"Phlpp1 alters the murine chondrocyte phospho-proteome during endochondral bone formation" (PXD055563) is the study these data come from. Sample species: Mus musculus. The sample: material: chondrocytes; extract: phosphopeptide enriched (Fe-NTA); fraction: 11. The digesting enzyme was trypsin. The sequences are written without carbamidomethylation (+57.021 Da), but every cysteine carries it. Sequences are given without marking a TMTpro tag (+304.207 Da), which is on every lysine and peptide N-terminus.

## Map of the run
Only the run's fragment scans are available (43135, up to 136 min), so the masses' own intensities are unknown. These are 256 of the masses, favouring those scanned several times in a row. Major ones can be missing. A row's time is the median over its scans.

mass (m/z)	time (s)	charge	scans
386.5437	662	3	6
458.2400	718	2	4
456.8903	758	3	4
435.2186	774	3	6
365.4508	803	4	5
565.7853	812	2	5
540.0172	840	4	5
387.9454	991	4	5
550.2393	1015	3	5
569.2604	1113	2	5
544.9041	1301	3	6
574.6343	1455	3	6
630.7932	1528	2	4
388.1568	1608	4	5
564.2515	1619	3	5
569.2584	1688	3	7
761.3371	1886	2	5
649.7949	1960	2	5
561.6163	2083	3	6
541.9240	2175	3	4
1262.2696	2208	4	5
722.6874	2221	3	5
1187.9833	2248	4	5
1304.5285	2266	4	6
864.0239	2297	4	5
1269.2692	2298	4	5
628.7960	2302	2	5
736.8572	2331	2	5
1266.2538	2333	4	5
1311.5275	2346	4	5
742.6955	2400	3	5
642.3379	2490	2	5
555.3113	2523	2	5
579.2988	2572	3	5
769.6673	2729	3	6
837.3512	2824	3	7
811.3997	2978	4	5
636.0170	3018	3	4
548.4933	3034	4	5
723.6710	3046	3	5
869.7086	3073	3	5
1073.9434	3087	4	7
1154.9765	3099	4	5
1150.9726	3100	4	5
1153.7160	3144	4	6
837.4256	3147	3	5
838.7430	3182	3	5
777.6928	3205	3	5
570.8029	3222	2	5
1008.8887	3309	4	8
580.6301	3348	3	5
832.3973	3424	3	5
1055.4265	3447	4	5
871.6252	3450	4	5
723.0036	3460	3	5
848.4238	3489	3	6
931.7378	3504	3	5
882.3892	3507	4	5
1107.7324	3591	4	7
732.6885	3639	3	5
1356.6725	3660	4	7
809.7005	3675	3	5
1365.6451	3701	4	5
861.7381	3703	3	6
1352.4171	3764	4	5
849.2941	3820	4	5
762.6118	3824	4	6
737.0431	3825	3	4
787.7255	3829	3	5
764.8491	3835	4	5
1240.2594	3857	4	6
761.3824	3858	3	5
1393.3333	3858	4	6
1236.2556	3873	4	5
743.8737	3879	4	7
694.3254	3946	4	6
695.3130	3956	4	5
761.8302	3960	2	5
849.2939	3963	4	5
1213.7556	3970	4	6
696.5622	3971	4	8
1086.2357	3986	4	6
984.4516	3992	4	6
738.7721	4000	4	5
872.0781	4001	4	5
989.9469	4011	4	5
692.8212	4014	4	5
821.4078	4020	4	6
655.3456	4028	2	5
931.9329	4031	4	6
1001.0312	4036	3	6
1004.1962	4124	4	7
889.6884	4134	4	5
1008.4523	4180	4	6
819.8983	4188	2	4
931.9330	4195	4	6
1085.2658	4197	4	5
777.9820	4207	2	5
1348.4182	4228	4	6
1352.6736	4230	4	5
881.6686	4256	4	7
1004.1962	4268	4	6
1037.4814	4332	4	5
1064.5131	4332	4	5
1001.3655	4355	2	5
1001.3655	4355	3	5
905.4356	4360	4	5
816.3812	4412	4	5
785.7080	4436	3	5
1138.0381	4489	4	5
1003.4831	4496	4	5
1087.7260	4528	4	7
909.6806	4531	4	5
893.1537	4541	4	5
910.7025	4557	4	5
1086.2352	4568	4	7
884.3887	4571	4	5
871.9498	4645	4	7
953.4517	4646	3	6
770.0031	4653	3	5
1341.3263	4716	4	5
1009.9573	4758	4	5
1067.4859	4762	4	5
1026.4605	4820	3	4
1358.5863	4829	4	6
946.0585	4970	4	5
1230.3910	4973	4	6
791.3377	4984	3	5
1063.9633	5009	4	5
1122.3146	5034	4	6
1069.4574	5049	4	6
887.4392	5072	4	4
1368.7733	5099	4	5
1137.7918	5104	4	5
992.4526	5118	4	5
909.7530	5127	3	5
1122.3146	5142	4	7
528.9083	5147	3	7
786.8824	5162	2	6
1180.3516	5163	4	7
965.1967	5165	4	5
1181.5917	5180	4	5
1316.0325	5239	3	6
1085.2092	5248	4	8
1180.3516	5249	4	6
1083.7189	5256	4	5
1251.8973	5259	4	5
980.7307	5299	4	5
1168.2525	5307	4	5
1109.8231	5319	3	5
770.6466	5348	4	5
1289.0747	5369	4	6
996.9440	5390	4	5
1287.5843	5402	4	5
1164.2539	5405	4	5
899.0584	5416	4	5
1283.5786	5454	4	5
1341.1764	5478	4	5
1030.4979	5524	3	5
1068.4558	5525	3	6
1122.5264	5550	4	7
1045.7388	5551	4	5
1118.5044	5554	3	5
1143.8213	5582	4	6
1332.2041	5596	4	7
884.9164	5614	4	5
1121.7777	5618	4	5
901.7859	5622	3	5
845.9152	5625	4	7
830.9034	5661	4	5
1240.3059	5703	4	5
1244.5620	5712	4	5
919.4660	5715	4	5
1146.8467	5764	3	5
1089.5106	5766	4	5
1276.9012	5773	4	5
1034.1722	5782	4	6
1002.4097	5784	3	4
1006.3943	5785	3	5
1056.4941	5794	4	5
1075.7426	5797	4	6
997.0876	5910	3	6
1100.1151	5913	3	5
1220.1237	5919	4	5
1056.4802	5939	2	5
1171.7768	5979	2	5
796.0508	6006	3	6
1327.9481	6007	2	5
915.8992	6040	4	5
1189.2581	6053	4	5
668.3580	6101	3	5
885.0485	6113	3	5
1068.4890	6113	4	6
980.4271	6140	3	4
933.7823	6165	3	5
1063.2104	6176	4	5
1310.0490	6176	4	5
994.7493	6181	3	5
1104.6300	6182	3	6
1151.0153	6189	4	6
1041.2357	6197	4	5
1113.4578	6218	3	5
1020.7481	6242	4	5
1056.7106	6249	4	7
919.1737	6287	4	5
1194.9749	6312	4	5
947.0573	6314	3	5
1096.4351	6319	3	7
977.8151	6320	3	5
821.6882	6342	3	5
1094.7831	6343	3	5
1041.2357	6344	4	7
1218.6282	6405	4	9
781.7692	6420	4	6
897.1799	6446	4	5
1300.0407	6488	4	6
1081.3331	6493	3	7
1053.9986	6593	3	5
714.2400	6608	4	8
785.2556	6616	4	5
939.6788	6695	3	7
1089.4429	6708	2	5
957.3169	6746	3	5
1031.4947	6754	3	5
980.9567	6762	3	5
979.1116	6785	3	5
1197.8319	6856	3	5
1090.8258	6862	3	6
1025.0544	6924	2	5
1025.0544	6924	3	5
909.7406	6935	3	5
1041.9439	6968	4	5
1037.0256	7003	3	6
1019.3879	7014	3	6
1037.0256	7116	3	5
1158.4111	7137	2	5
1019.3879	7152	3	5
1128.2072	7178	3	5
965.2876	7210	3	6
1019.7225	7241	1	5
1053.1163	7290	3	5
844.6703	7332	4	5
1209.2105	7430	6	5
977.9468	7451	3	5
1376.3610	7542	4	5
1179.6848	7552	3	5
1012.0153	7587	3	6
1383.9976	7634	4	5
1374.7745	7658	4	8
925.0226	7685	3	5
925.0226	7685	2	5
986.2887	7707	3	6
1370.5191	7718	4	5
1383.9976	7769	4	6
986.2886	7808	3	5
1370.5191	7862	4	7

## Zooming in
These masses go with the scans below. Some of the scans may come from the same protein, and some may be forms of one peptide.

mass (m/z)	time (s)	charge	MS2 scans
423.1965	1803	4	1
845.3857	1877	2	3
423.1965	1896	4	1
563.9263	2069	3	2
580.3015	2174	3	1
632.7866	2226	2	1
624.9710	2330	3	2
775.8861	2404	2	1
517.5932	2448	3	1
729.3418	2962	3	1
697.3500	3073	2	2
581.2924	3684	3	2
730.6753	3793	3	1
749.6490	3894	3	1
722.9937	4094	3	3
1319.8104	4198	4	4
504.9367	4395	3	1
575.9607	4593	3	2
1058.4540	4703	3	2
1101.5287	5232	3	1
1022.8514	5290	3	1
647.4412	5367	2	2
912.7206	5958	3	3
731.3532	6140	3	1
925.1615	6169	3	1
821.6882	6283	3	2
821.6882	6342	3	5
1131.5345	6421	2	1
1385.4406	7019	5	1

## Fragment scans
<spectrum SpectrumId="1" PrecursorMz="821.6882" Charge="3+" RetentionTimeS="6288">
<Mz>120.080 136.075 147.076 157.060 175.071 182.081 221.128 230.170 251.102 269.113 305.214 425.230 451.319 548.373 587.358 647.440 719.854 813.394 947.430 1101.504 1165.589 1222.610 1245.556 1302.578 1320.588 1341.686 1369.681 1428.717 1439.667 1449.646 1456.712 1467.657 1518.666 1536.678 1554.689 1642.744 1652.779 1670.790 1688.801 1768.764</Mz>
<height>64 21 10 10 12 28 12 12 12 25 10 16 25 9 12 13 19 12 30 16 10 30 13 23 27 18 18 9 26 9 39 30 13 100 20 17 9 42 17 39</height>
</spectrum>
Peptide: RGS(+79.97)FDATGSGFSMTFSSSSY (strong, 90%)
Peak identities: 120.080 imm. F, 136.075 imm. Y, 147.076 internal SS-CO, 157.060 internal SS-H2O, 175.071 internal SS, 182.081 y1, 251.102 y2-H2O, 269.113 y2, 305.214 cleaved tag, 425.230 b5-H3PO4 2+, 587.358 b3-H3PO4, 947.430 b5, 1101.504 b7-H2O, 1165.589 b9-H3PO4, 1222.610 b10-H3PO4, 1245.556 b9-H2O, 1302.578 b10-H2O, 1320.588 b10, 1369.681 b11-H3PO4, 1439.667 a11, 1449.646 b11-H2O, 1456.712 b12-H3PO4, 1467.657 b11, 1536.678 b12-H2O, 1554.689 b12, 1688.801 b14-H3PO4, 1768.764 b14-H2O

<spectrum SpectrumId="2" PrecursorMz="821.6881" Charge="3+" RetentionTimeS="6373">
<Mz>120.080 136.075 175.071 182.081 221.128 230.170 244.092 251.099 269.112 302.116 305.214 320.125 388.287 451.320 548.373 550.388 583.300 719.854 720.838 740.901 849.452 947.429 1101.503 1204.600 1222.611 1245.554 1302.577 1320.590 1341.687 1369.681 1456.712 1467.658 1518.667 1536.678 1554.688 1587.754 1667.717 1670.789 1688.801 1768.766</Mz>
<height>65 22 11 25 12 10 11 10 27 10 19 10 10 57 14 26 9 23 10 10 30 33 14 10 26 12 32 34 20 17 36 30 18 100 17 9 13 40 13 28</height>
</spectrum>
Same precursor as scan 1. The peaks in common include scan 1's b5, b10, b11, b12, y1 and y2.
Peptide: RGS(+79.97)FDATGSGFSMTFSSSSY (strong, 90%)
Peak identities: 120.080 imm. F, 136.075 imm. Y, 175.071 internal SS, 182.081 y1, 251.099 y2-H2O, 269.112 y2, 302.116 internal SMT-H2O, 305.214 cleaved tag, 320.125 internal SMT, 583.300 b9-H3PO4 2+, 849.452 b5-H3PO4, 947.429 b5, 1101.503 b7-H2O, 1222.611 b10-H3PO4, 1245.554 b9-H2O, 1302.577 b10-H2O, 1320.590 b10, 1369.681 b11-H3PO4, 1456.712 b12-H3PO4, 1467.658 b11, 1536.678 b12-H2O, 1554.688 b12, 1587.754 b13-H3PO4, 1667.717 b13-H2O, 1688.801 b14-H3PO4, 1768.766 b14-H2O

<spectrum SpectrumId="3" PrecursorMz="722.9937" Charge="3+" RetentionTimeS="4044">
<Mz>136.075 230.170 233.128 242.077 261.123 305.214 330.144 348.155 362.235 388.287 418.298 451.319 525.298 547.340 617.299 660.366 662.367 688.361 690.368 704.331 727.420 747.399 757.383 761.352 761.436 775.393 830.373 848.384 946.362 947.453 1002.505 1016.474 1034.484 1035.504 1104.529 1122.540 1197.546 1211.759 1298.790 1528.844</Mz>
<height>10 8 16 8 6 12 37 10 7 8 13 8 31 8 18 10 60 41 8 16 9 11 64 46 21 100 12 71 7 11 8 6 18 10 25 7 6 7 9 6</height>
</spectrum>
Peptide: GYYSPYSVSGSGSTAGS(+79.97)R (weak, 40%); else GYYSPYSVSGSGS(+79.97)TAGSR (very weak, 35%); else GYYSPYSVSGSGST(+79.97)AGSR (very weak, 25%)
Peak identities for the leading candidate: 136.075 imm. Y, 233.128 internal PY-CO, 261.123 internal PY, 305.214 cleaved tag, 330.144 internal YSP-H2O, 348.155 internal YSP, 362.235 b1, 525.298 b2, 617.299 y7-H3PO4, 660.366 a3, 688.361 b3, 704.331 y8-H3PO4, 747.399 a4, 757.383 b4-H2O, 761.352 y9-H3PO4, 775.393 b4, 848.384 y10-H3PO4, 946.362 y10, 947.453 y11-H3PO4, 1034.484 y12-H3PO4, 1035.504 b6, 1104.529 b7-H2O, 1122.540 b7, 1197.546 y13-H3PO4

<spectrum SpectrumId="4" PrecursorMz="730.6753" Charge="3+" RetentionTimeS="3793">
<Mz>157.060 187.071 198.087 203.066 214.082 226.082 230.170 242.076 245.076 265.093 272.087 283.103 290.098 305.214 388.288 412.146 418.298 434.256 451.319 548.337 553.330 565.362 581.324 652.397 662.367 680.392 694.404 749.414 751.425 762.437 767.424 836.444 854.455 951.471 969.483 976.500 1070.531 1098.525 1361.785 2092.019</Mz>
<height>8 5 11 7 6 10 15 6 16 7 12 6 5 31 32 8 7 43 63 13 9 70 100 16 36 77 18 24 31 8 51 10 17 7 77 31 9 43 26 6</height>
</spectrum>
Peptide: EFVSSDESSS(+79.97)GENK (weak, 45%); else EFVSSDESS(+79.97)SGENK (weak, 40%); else EFVSSDES(+79.97)SSGENK (very weak, 10%)
Peak identities for the leading candidate: 187.071 internal GE, 203.066 internal SD, 245.076 internal DE, 272.087 internal SSD-H2O, 290.098 internal SSD, 305.214 cleaved tag, 434.256 b1, 451.319 y1, 548.337 y2-NH3, 553.330 a2, 565.362 y2, 581.324 b2, 652.397 a3, 680.392 b3, 694.404 y3, 749.414 b4-H2O, 751.425 y4, 767.424 b4, 836.444 b5-H2O, 854.455 b5, 951.471 b6-H2O, 969.483 b6, 1070.531 a7, 1098.525 b7

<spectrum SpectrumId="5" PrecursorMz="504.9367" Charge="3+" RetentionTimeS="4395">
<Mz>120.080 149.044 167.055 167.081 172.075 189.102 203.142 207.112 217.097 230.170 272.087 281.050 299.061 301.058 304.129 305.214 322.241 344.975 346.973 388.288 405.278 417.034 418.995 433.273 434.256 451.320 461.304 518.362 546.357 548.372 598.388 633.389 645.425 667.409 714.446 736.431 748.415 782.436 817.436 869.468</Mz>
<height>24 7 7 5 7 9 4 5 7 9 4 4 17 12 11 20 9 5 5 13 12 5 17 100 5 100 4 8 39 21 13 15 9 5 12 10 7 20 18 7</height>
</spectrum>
Peptide: QLSDS(+79.97)FK (very strong, 99%)
Peak identities: 120.080 imm. F, 305.214 cleaved tag, 405.278 a1, 433.273 b1, 451.320 y1, 518.362 a2, 546.357 b2, 598.388 y2, 633.389 b3, 667.409 y3-H3PO4, 748.415 b4, 782.436 y4-H3PO4, 817.436 b5-H3PO4, 869.468 y5-H3PO4

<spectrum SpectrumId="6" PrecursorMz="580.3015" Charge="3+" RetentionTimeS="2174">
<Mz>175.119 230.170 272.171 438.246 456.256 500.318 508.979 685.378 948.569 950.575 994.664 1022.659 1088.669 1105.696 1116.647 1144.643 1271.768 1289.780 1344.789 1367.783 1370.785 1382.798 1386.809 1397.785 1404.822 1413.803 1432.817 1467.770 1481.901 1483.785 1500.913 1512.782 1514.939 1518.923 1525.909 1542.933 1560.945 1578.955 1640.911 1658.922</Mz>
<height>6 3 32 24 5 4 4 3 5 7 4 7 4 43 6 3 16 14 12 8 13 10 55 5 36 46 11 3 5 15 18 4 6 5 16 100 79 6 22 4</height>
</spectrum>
Peptide: RKET(+79.97)PS(+79.97)PR (very strong, 99%)
Peak identities: 175.119 y1, 272.171 y2, 438.246 y4-H3PO4, 685.378 b6-H3PO4 2+, 994.664 a3, 1022.659 b3, 1105.696 b4-H3PO4

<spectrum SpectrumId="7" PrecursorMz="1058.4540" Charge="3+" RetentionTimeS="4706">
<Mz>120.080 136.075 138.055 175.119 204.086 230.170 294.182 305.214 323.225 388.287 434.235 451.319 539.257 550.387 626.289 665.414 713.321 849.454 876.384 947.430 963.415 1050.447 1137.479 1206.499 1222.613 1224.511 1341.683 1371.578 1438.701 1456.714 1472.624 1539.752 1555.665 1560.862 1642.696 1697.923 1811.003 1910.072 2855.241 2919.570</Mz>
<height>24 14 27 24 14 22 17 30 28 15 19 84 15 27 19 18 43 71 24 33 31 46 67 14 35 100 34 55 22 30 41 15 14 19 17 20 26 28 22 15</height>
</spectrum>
Peptide: RGS(+79.97)FDATGSGFSM(+15.99)TFSSSSYSSSGYGR (very strong, 98%)
Peak identities: 120.080 imm. F, 136.075 imm. Y, 175.119 y1, 294.182 b3-H3PO4 2+, 305.214 cleaved tag, 539.257 y5, 626.289 y6, 713.321 y7, 849.454 b5-H3PO4, 876.384 y8, 947.430 b5, 963.415 y9, 1050.447 y10, 1137.479 y11, 1206.499 y12-H2O, 1222.613 b10-H3PO4, 1224.511 y12, 1371.578 y13, 1456.714 b12-H3PO4, 1472.624 y14, 1555.665 y15-CH4SO, 1642.696 y16-CH4SO

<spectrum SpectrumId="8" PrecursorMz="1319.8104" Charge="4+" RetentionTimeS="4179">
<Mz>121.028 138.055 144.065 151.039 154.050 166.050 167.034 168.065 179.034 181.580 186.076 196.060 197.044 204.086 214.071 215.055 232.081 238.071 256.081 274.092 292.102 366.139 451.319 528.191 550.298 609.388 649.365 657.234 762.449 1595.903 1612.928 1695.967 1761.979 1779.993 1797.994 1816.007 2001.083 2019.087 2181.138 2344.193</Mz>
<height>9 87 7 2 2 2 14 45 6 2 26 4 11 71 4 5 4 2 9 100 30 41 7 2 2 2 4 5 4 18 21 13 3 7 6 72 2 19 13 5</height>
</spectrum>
Peptide: NMVLQNGTK plus an N-glycan near 3663 Da; its composition is open (strong, 90%)
Peak identities: 138.055 ox HexNAc fragment, 144.065 ox HexNAc fragment, 168.065 ox HexNAc-2H2O, 186.076 ox HexNAc-H2O, 204.086 ox HexNAc, 274.092 ox NeuAc-H2O, 292.102 ox NeuAc, 366.139 ox HexHexNAc, 451.319 y1, 528.191 ox Hex2HexNAc, 550.298 b2, 609.388 y3, 649.365 b3, 657.234 ox HexHexNAcNeuAc, 762.449 b4, 1612.928 Y0, 1816.007 Y1, 2019.087 Y2, 2181.138 Y3

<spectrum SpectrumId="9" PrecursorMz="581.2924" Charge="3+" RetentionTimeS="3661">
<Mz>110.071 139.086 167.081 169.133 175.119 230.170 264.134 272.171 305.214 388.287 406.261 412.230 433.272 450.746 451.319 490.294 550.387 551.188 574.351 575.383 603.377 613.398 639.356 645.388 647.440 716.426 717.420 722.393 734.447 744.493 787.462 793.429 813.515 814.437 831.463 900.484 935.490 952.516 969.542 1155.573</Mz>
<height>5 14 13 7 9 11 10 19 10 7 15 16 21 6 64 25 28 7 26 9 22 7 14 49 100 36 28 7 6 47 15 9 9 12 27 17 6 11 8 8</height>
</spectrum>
Peptide: TPAAAAAM(+15.99)NLAS(+79.97)PR (very strong, 99%)
Peak identities: 175.119 y1, 272.171 y2, 305.214 cleaved tag, 406.261 b1, 412.230 y4-H3PO4, 574.351 b3, 639.356 y6-H3PO4, 645.388 b4, 716.426 b5, 787.462 b6

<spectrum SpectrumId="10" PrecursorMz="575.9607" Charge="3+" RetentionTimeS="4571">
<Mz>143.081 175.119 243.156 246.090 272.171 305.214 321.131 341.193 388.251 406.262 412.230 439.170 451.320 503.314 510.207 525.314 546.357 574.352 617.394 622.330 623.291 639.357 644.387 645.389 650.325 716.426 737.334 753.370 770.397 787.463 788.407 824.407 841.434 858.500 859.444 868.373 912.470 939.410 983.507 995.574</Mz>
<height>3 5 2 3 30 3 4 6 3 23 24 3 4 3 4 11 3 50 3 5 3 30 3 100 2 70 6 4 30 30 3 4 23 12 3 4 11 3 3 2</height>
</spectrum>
Compared with scan 9, the neutral mass is about 16.00 Da lighter. Shared peaks include that scan's b1, b3, b4, b5, b6, y1 and y2.
Peptide: TPAAAAAMNLAS(+79.97)PR (very strong, 99%)
Peak identities: 143.081 internal AA, 175.119 y1, 246.090 internal MN, 272.171 y2, 305.214 cleaved tag, 341.193 y3-H3PO4, 406.262 b1, 412.230 y4-H3PO4, 439.170 y3, 503.314 b2, 510.207 y4, 525.314 y5-H3PO4, 546.357 a3, 574.352 b3, 617.394 a4, 623.291 y5, 639.357 y6-H3PO4, 645.389 b4, 716.426 b5, 737.334 y6, 770.397 y7-H3PO4, 787.463 b6, 841.434 y8-H3PO4, 858.500 b7, 868.373 y7, 912.470 y9-H3PO4, 939.410 y8, 983.507 y10-H3PO4

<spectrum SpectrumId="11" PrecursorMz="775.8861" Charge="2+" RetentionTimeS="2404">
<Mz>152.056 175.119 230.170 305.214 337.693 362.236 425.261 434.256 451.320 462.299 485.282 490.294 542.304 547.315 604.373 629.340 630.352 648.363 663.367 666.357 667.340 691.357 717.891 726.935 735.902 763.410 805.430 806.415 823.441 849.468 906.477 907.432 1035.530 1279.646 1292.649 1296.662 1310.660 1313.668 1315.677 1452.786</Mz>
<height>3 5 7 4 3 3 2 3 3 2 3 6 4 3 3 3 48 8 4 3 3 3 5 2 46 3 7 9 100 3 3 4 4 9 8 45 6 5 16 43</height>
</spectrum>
Peptide: GQGT(+79.97)PPSGPGVGR (very strong, 99%)
Peak identities: 175.119 y1, 305.214 cleaved tag, 362.236 b1, 462.299 a2, 485.282 y5, 490.294 b2, 542.304 y6, 547.315 b3, 629.340 y7, 630.352 b4-H3PO4, 805.430 y9-H2O, 806.415 y9-NH3, 823.441 y9, 906.477 y10-H3PO4

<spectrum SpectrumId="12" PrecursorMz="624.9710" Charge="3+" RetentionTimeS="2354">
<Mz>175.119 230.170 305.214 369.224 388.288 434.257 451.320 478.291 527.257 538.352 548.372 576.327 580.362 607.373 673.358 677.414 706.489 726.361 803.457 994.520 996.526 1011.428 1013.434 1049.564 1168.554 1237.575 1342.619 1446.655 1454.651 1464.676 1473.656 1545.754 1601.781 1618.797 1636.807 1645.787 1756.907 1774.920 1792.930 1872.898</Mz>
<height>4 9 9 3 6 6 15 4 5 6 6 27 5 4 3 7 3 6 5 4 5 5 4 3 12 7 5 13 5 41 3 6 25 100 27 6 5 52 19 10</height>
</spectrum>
Peptide: EYEGGRGDS(+79.97)SK (strong, 90%)
Peak identities: 305.214 cleaved tag, 434.257 b1, 451.320 y1, 538.352 y2, 607.373 y3-H3PO4, 726.361 b3, 1049.564 y8-H3PO4, 1168.554 b8, 1237.575 b9-H3PO4, 1872.898 precursor

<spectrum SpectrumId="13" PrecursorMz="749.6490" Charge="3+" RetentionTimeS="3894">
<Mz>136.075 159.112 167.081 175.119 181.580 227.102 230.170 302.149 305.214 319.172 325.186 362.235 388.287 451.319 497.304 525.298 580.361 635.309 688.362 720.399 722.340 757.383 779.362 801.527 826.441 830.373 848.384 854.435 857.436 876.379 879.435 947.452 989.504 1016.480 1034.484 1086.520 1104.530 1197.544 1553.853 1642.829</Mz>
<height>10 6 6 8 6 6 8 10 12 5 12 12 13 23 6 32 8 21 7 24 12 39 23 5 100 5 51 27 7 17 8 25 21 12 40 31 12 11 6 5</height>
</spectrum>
Peptide: GYYS(+79.97)PYSVS(+79.97)GSGSTAGSR (very strong, 99%)
Peak identities: 136.075 imm. Y, 175.119 y1, 302.149 y3-NH3, 305.214 cleaved tag, 319.172 y3, 362.235 b1, 497.304 a2, 525.298 b2, 635.309 y7, 688.362 b3, 722.340 y8, 757.383 b4-H3PO4, 779.362 y9, 848.384 y10-H3PO4, 854.435 b5-H3PO4, 947.452 y11-H3PO4, 1034.484 y12-H3PO4, 1104.530 b7-H3PO4, 1197.544 y13-H3PO4

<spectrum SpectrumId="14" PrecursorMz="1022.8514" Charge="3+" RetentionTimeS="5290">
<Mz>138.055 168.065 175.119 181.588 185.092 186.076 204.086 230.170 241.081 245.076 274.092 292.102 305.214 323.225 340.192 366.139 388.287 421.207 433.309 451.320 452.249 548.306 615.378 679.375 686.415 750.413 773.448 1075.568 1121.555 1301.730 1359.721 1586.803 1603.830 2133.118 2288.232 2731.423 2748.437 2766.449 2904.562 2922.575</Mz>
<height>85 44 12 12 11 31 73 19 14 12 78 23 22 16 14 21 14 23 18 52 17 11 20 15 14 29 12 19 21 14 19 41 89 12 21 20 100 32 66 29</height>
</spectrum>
Peptide: M(+15.99)VQASSQSLLPPAQDRPRS(+79.97)PVPSAF (moderate, 80%); else M(+15.99)VQAS(+79.97)SQSLLPPAQDRPRSPVPSAF (very weak, 5%)
Peak identities for the leading candidate: 305.214 cleaved tag, 421.207 y4, 452.249 b1, 548.306 y10-H3PO4 2+, 615.378 b3-CH4SO, 679.375 b3, 686.415 b4-CH4SO, 750.413 b4, 773.448 b5-CH4SO, 1075.568 b8-CH4SO, 1121.555 b8-H2O, 1603.830 y15-H3PO4

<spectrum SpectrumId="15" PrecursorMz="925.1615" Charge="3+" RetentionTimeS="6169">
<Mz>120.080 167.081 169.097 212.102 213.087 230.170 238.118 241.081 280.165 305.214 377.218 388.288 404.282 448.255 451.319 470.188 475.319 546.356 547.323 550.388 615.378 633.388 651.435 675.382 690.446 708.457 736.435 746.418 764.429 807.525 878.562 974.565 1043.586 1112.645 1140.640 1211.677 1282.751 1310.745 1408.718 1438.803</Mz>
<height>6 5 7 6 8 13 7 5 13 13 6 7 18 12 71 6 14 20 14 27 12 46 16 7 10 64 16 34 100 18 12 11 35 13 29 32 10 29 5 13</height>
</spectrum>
Peptide: VAASMPLS(+79.97)PAVQTEEAVGTVK (very strong, 99%)
Peak identities: 169.097 internal PA, 305.214 cleaved tag, 404.282 b1, 451.319 y1, 475.319 b2, 546.356 b3, 550.388 y2, 615.378 b4-H2O, 633.388 b4, 651.435 y3, 690.446 y4-H2O, 708.457 y4, 736.435 a5, 746.418 b5-H2O, 764.429 b5, 807.525 y5, 878.562 y6, 974.565 b7, 1043.586 b8-H3PO4, 1140.640 b9-H3PO4, 1211.677 b10-H3PO4, 1310.745 b11-H3PO4, 1408.718 b11, 1438.803 b12-H3PO4

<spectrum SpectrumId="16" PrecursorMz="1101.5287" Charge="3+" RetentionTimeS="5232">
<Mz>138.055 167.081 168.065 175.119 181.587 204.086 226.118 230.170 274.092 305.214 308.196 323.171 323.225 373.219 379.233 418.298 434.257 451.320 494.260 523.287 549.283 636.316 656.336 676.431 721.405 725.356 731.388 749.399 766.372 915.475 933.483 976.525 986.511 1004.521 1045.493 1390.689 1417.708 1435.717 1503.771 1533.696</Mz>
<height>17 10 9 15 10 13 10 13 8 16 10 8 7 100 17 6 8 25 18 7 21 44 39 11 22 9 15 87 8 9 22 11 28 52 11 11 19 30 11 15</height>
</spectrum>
Peptide: EDSLPSAPPLAN(+0.98)GSQPPQSLS(+79.97)TSPADPTR (moderate, 75%); else EDSLPSAPPLANGSQPPQSLSTS(+79.97)PADPTR selected as M+1 (very weak, 10%); else another sequence or form (very weak, 15%)
Peak identities for the leading candidate: 175.119 y1, 226.118 internal QP, 305.214 cleaved tag, 308.196 internal PPL, 323.171 internal QPP, 373.219 y3, 379.233 internal APPL, 434.257 b1, 494.260 internal PPLAN(+0.98), 523.287 internal PPQSL, 549.283 b2, 636.316 b3, 656.336 y6, 721.405 a4, 725.356 y7-H2O, 731.388 b4-H2O, 749.399 b4, 915.475 b6-H2O, 933.483 b6, 976.525 a7, 986.511 b7-H2O, 1004.521 b7, 1435.717 y14-H3PO4, 1533.696 y14

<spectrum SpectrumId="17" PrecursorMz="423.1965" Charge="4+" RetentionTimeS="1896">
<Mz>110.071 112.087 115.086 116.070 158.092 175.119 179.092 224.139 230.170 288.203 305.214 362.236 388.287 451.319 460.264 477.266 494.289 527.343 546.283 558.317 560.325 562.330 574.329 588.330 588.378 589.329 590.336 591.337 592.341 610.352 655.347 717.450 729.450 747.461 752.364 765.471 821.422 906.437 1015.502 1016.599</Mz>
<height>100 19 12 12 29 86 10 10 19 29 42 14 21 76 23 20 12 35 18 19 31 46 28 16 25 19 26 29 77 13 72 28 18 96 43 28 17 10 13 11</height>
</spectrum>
Peptide: GDS(+79.97)HS(+79.97)PGHK (very strong, 99%)
Peak identities: 110.071 imm. H, 305.214 cleaved tag, 362.236 b1, 451.319 y1, 477.266 b2, 546.283 b3-H3PO4, 588.378 y2

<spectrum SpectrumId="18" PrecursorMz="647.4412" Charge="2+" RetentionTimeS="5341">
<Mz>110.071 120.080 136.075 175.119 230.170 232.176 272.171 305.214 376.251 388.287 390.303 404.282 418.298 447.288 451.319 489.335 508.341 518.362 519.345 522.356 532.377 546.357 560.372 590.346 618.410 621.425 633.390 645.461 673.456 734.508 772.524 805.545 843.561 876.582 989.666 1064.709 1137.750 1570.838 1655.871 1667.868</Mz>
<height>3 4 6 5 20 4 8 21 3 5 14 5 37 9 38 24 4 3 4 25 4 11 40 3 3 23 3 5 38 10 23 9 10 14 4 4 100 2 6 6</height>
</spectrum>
Peptide: no peptide assigned

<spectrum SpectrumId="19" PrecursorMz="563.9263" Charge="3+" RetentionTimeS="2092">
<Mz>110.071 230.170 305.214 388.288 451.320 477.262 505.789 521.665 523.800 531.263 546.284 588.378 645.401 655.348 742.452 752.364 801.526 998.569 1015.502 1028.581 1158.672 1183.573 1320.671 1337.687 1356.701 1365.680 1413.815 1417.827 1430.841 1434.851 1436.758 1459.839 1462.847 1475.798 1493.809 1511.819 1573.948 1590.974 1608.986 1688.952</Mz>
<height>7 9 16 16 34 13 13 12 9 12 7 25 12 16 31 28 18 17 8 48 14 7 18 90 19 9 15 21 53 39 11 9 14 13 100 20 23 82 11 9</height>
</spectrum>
Same neutral mass as scan 17, in a different charge state, but 3 min later. The peaks in common include scan 17's b2, y1 and y2.
Peptide: GDS(+79.97)HS(+79.97)PGHK (very strong, 99%)
Peak identities: 110.071 imm. H, 305.214 cleaved tag, 451.320 y1, 477.262 b2, 531.263 precursor-H3PO4 3+, 546.284 b3-H3PO4, 588.378 y2, 645.401 y3, 742.452 y4

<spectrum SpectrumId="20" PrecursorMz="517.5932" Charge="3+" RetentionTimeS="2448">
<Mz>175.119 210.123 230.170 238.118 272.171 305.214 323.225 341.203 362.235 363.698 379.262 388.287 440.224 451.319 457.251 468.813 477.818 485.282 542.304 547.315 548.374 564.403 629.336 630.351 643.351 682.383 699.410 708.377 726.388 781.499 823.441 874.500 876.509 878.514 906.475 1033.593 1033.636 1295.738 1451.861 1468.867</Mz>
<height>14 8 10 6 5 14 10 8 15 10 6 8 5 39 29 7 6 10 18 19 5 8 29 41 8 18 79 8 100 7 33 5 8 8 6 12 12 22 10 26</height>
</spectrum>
Same neutral mass as scan 11, at another charge. Shared peaks include that scan's b1, b3, y1, y5, y6, y7 and y9.
Peptide: GQGT(+79.97)PPSGPGVGR (very strong, 99%)
Peak identities: 175.119 y1, 305.214 cleaved tag, 362.235 b1, 363.698 y8 2+, 485.282 y5, 542.304 y6, 547.315 b3, 629.336 y7, 630.351 b4-H3PO4, 708.377 y8-H2O, 726.388 y8, 823.441 y9, 906.475 y10-H3PO4

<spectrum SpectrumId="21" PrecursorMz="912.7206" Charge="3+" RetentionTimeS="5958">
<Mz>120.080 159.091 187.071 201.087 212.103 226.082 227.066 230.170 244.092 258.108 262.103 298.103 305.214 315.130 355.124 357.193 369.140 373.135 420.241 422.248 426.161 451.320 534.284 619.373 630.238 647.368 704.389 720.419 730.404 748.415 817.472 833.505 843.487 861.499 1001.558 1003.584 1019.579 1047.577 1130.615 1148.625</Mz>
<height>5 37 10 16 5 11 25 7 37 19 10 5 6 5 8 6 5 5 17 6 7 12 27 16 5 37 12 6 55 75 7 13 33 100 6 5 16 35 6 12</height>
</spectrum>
Peptide: DNLTLWTS(+79.97)ENQGDEGDAGEGEN selected as M+1 (strong, 85%); else another sequence or form (very weak, 15%)
Peak identities: 159.091 imm. W, 187.071 internal EG, 244.092 y2-H2O, 258.108 internal AGE, 262.103 y2, 305.214 cleaved tag, 315.130 internal AGEG, 373.135 internal EGDA, 420.241 b1, 534.284 b2, 619.373 a3, 647.368 b3, 720.419 a4, 730.404 b4-H2O, 748.415 b4, 833.505 a5, 843.487 b5-H2O, 861.499 b5, 1019.579 a6, 1047.577 b6, 1130.615 b7-H2O, 1148.625 b7

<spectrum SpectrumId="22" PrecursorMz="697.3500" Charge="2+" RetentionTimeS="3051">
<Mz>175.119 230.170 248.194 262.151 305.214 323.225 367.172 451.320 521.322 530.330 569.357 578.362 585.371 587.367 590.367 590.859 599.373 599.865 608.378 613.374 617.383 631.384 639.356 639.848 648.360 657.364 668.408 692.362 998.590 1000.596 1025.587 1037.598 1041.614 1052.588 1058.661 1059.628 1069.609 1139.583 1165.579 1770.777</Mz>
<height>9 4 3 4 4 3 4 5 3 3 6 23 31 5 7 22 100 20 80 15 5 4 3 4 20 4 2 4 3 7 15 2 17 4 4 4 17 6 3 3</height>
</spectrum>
Peptide: S(+79.97)RT(+79.97)PLISR (strong, 85%); else S(+79.97)RTPLIS(+79.97)R (very weak, 5%)
Peak identities for the leading candidate: 175.119 y1, 262.151 y2, 305.214 cleaved tag, 530.330 b2-H3PO4, 585.371 y5, 648.360 precursor-H3PO4 2+, 668.408 y6-H3PO4

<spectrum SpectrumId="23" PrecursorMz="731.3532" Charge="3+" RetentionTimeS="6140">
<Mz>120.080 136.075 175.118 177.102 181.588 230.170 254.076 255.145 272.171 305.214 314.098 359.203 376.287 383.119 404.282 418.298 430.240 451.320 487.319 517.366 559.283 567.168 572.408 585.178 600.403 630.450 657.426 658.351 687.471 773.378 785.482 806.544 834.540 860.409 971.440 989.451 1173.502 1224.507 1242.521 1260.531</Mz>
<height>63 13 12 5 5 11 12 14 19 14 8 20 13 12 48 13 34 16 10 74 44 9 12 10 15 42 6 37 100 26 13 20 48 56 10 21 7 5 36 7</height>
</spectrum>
Peptide: VLLGFSS(+79.97)DESDVEASPR (moderate, 75%); else VLLGFS(+79.97)SDESDVEASPR (very weak, 25%)
Peak identities for the leading candidate: 120.080 imm. F, 175.118 y1, 255.145 y2-NH3, 272.171 y2, 305.214 cleaved tag, 359.203 y3, 376.287 a1, 404.282 b1, 430.240 y4, 517.366 b2, 559.283 y5, 630.450 b3, 658.351 y6, 687.471 b4, 773.378 y7, 806.544 a5, 834.540 b5, 860.409 y8, 971.440 y9-H2O, 989.451 y9, 1173.502 y11-H3PO4, 1260.531 y12-H3PO4

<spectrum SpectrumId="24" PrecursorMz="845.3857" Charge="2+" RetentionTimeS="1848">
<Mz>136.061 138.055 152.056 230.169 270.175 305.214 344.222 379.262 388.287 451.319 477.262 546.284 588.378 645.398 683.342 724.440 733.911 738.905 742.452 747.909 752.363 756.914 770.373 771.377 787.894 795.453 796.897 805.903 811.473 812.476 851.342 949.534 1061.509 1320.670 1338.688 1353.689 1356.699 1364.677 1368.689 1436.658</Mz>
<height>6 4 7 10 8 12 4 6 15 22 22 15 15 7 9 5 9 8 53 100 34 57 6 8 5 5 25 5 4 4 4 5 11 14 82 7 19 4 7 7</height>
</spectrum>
Same neutral mass as scan 17, in a different charge state. Recurring here: scan 17's b2, y1 and y2.
Peptide: GDS(+79.97)HS(+79.97)PGHK (very strong, 99%)
Peak identities: 305.214 cleaved tag, 451.319 y1, 477.262 b2, 546.284 b3-H3PO4, 588.378 y2, 645.398 y3, 683.342 b4-H3PO4, 724.440 y4-H2O, 742.452 y4, 811.473 y5-H3PO4, 812.476 y5-H3PO4 isotope

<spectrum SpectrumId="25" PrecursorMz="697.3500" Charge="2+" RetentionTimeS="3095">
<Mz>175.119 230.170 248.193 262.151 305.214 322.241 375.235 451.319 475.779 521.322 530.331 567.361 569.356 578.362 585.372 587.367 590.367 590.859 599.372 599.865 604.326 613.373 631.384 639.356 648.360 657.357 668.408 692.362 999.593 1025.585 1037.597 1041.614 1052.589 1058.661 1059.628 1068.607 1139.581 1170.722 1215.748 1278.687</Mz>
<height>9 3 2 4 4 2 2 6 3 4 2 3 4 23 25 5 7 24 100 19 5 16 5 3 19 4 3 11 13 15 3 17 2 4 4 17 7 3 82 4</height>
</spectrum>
The same precursor as scan 22. The peaks in common include that scan's y1, y2 and y5.
Peptide: S(+79.97)RT(+79.97)PLISR (strong, 90%)
Peak identities: 175.119 y1, 262.151 y2, 305.214 cleaved tag, 375.235 y3, 530.331 b2-H3PO4, 567.361 y5-H2O, 585.372 y5, 648.360 precursor-H3PO4 2+, 668.408 y6-H3PO4

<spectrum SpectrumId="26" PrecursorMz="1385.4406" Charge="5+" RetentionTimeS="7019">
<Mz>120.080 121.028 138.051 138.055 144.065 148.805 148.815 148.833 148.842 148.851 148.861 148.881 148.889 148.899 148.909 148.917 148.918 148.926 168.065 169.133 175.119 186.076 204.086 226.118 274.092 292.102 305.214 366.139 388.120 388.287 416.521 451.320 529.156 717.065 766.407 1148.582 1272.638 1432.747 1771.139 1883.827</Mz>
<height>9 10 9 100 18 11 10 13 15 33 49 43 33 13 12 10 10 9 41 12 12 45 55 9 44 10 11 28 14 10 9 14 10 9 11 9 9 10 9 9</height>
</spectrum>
Peptide: unknown

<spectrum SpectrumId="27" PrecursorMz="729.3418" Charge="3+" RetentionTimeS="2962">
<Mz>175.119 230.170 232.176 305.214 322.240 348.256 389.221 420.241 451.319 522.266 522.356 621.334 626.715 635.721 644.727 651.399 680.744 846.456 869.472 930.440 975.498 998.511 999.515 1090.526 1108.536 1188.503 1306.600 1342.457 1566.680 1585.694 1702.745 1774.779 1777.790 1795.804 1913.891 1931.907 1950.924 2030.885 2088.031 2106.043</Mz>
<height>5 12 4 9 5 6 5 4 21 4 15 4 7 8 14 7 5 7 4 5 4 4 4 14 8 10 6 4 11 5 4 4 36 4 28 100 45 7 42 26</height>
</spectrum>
Peptide: GCVRS(+79.97)EDESMEAK (very strong, 99%)
Peak identities: 305.214 cleaved tag, 389.221 b4 2+, 451.319 y1, 522.266 b2, 522.356 y2, 621.334 b3, 651.399 y3, 846.456 b5-H3PO4, 869.472 y5, 975.498 b6-H3PO4, 998.511 y6, 999.515 y6 isotope, 1090.526 b7-H3PO4, 1188.503 b7, 1306.600 b9-H3PO4, 1566.680 b11-H3PO4

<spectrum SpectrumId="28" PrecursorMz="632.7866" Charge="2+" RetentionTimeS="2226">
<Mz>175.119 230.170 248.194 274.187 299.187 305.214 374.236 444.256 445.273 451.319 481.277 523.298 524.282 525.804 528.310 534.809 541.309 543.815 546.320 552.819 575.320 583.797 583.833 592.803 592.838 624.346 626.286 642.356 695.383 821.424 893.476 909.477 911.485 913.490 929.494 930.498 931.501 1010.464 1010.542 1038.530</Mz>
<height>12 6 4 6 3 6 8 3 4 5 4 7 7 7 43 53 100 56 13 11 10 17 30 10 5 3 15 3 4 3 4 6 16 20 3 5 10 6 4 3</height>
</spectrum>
Peptide: S(+79.97)AT(+79.97)PPATR (very strong, 99%)
Peak identities: 175.119 y1, 305.214 cleaved tag, 444.256 y4, 445.273 b2-H3PO4, 523.298 y5-H2O, 524.282 y5-NH3, 541.309 y5, 583.797 precursor-H3PO4 2+, 624.346 y6-H3PO4, 626.286 b3-H3PO4, 695.383 y7-H3PO4

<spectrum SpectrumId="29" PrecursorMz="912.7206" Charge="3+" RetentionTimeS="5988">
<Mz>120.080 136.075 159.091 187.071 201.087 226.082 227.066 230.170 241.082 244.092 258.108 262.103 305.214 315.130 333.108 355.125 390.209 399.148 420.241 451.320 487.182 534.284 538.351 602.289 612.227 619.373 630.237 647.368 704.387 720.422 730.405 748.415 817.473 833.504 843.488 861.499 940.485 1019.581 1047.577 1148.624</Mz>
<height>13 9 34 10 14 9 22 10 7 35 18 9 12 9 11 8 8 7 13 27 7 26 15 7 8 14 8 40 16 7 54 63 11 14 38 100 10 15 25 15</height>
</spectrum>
Peptide: DNLTLWTS(+79.97)ENQGDEGDAGEGEN selected as M+1 (strong, 85%); else another sequence or form (very weak, 15%)
Peak identities: 159.091 imm. W, 187.071 internal EG, 244.092 y2-H2O, 258.108 internal AGE, 262.103 y2, 305.214 cleaved tag, 315.130 internal AGEG, 420.241 b1, 487.182 y5-H2O, 534.284 b2, 619.373 a3, 647.368 b3, 720.422 a4, 730.405 b4-H2O, 748.415 b4, 833.504 a5, 843.488 b5-H2O, 861.499 b5, 1019.581 a6, 1047.577 b6, 1148.624 b7

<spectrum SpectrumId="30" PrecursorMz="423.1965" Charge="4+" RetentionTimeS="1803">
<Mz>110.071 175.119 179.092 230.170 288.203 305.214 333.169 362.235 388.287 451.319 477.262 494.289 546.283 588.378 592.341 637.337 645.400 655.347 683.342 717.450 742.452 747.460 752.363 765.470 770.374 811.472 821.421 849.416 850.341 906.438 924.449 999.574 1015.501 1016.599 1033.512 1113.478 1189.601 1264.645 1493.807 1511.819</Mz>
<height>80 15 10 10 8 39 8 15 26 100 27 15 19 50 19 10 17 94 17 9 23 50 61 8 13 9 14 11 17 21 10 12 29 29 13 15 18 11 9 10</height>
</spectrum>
The same precursor as scan 17, but 2 min earlier. Recurring here: that scan's b1, b2, y1 and y2.
Peptide: GDS(+79.97)HS(+79.97)PGHK (very strong, 99%)
Peak identities: 110.071 imm. H, 305.214 cleaved tag, 362.235 b1, 451.319 y1, 477.262 b2, 546.283 b3-H3PO4, 588.378 y2, 645.400 y3, 683.342 b4-H3PO4, 742.452 y4, 811.472 y5-H3PO4, 850.341 b5-H3PO4

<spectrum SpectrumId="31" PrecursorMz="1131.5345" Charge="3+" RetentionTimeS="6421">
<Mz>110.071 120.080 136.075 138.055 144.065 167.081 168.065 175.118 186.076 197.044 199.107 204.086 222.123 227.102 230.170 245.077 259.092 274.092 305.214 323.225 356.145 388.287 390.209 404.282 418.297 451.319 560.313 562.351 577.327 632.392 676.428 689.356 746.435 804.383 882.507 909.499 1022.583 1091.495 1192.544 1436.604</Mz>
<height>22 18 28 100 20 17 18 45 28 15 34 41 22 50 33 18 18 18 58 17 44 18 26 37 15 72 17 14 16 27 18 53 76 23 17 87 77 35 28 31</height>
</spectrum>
Peptide: VLDNYLTS(+79.97)PLPEEVDETSAEDEGISQR selected as M+2 (strong, 85%); else VLDNYLT(+79.97)SPLPEEVDETSAEDEGISQR selected as M+2 (very weak, 10%)
Peak identities for the leading candidate: 136.075 imm. Y, 175.118 y1, 199.107 internal PE-CO, 227.102 internal PE, 245.077 internal DE, 259.092 internal EE, 305.214 cleaved tag, 356.145 internal PEE, 390.209 y3, 404.282 b1, 560.313 y5, 632.392 b3, 689.356 y6, 746.435 b4, 804.383 y7, 909.499 b5, 1022.583 b6, 1091.495 y10, 1192.544 y11, 1436.604 y13

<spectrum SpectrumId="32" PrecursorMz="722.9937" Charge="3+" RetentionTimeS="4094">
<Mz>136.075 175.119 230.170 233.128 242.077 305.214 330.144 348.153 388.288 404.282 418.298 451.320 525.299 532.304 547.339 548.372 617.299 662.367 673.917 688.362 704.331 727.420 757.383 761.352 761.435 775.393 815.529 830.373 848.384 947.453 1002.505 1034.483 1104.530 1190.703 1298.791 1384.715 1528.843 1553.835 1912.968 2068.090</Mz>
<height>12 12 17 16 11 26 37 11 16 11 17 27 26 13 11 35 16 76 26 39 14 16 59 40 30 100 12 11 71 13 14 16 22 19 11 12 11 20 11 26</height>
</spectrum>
Peptide: GYYSPYSVSGSGSTAGS(+79.97)R (weak, 40%); else GYYSPYSVSGSGS(+79.97)TAGSR (very weak, 30%); else GYYSPYSVSGSGST(+79.97)AGSR (very weak, 25%)
Peak identities for the leading candidate: 136.075 imm. Y, 175.119 y1, 305.214 cleaved tag, 330.144 internal YSP-H2O, 348.153 internal YSP, 525.299 b2, 617.299 y7-H3PO4, 688.362 b3, 704.331 y8-H3PO4, 757.383 b4-H2O, 761.352 y9-H3PO4, 775.393 b4, 848.384 y10-H3PO4, 947.453 y11-H3PO4, 1034.483 y12-H3PO4, 1104.530 b7-H2O

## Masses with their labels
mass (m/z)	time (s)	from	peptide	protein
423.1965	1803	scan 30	GDS(+79.97)HS(+79.97)PGHK	Srrm2
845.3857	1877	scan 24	GDS(+79.97)HS(+79.97)PGHK	Srrm2
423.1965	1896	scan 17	GDS(+79.97)HS(+79.97)PGHK	Srrm2
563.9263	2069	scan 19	GDS(+79.97)HS(+79.97)PGHK	Srrm2
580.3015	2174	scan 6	RKET(+79.97)PS(+79.97)PR	Srrm2
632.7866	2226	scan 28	S(+79.97)AT(+79.97)PPATR	Srrm2
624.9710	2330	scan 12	EYEGGRGDS(+79.97)SK	Ssrp1
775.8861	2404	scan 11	GQGT(+79.97)PPSGPGVGR	Kmt2b
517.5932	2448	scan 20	GQGT(+79.97)PPSGPGVGR	Kmt2b
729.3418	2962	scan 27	GCVRS(+79.97)EDESMEAK	Kmt2b
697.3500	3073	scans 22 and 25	S(+79.97)RT(+79.97)PLISR	Srrm2
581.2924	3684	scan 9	TPAAAAAM(+15.99)NLAS(+79.97)PR	Srrm2
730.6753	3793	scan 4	EFVSSDESSS(+79.97)GENK (site uncertain)	Ssrp1
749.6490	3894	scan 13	GYYS(+79.97)PYSVS(+79.97)GSGSTAGSR	Plec
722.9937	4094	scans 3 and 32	GYYSPYSVSGSGSTAGS(+79.97)R (site uncertain)	Plec
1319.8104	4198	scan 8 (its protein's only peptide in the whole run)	NMVLQNGTK plus an N-glycan near 3663 Da; its composition is open	Scarb2 (rests on one peptide)
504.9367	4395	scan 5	QLSDS(+79.97)FK	Ssrp1
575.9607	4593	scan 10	TPAAAAAMNLAS(+79.97)PR	Srrm2
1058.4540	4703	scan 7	RGS(+79.97)FDATGSGFSM(+15.99)TFSSSSYSSSGYGR	Plec
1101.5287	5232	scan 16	EDSLPSAPPLAN(+0.98)GSQPPQSLS(+79.97)TSPADPTR (modification uncertain)	Kmt2b
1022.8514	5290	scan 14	M(+15.99)VQASSQSLLPPAQDRPRS(+79.97)PVPSAF (site uncertain)	Srrm2
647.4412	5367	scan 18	no label	-
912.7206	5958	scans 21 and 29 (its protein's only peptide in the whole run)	DNLTLWTS(+79.97)ENQGDEGDAGEGEN selected as M+1	Ywhab (rests on one peptide)
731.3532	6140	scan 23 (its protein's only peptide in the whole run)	VLLGFSS(+79.97)DESDVEASPR (site uncertain)	Lemd3 (rests on one peptide)
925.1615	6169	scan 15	VAASMPLS(+79.97)PAVQTEEAVGTVK	Kmt2b
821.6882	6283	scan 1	RGS(+79.97)FDATGSGFSMTFSSSSY	Plec
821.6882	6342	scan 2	RGS(+79.97)FDATGSGFSMTFSSSSY	Plec
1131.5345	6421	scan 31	VLDNYLTS(+79.97)PLPEEVDETSAEDEGISQR selected as M+2 (site uncertain)	Clic1
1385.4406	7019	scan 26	no label	-

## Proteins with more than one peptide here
- Scans 1, 2, 3, 7, 13 and 32: 3 peptides of Plectin (Plec, Q9QXS1). These scans cover residues 4617-4634 and 4647-4673 of its 4691 residues.
- Scans 4, 5 and 12: 3 peptides of FACT complex subunit SSRP1 (Ssrp1, Q08943). These scans cover residues 613-623, 655-661 and 664-677 of its 708 residues.
- Scans 6, 9, 10, 14, 17, 19, 22, 24, 25, 28 and 30: 6 peptides of Serine/arginine repetitive matrix protein 2 (Srrm2, Q8BTI8). These scans cover residues 1834-1841, 2042-2049, 2213-2226, 2386-2410 and 2677-2693 of its 2703 residues.
- Scans 11, 15, 16, 20 and 27: 4 peptides of Histone-lysine N-methyltransferase 2B (Kmt2b, O08550). These scans cover residues 819-839, 845-857, 2076-2088 and 2129-2157 of its 2713 residues.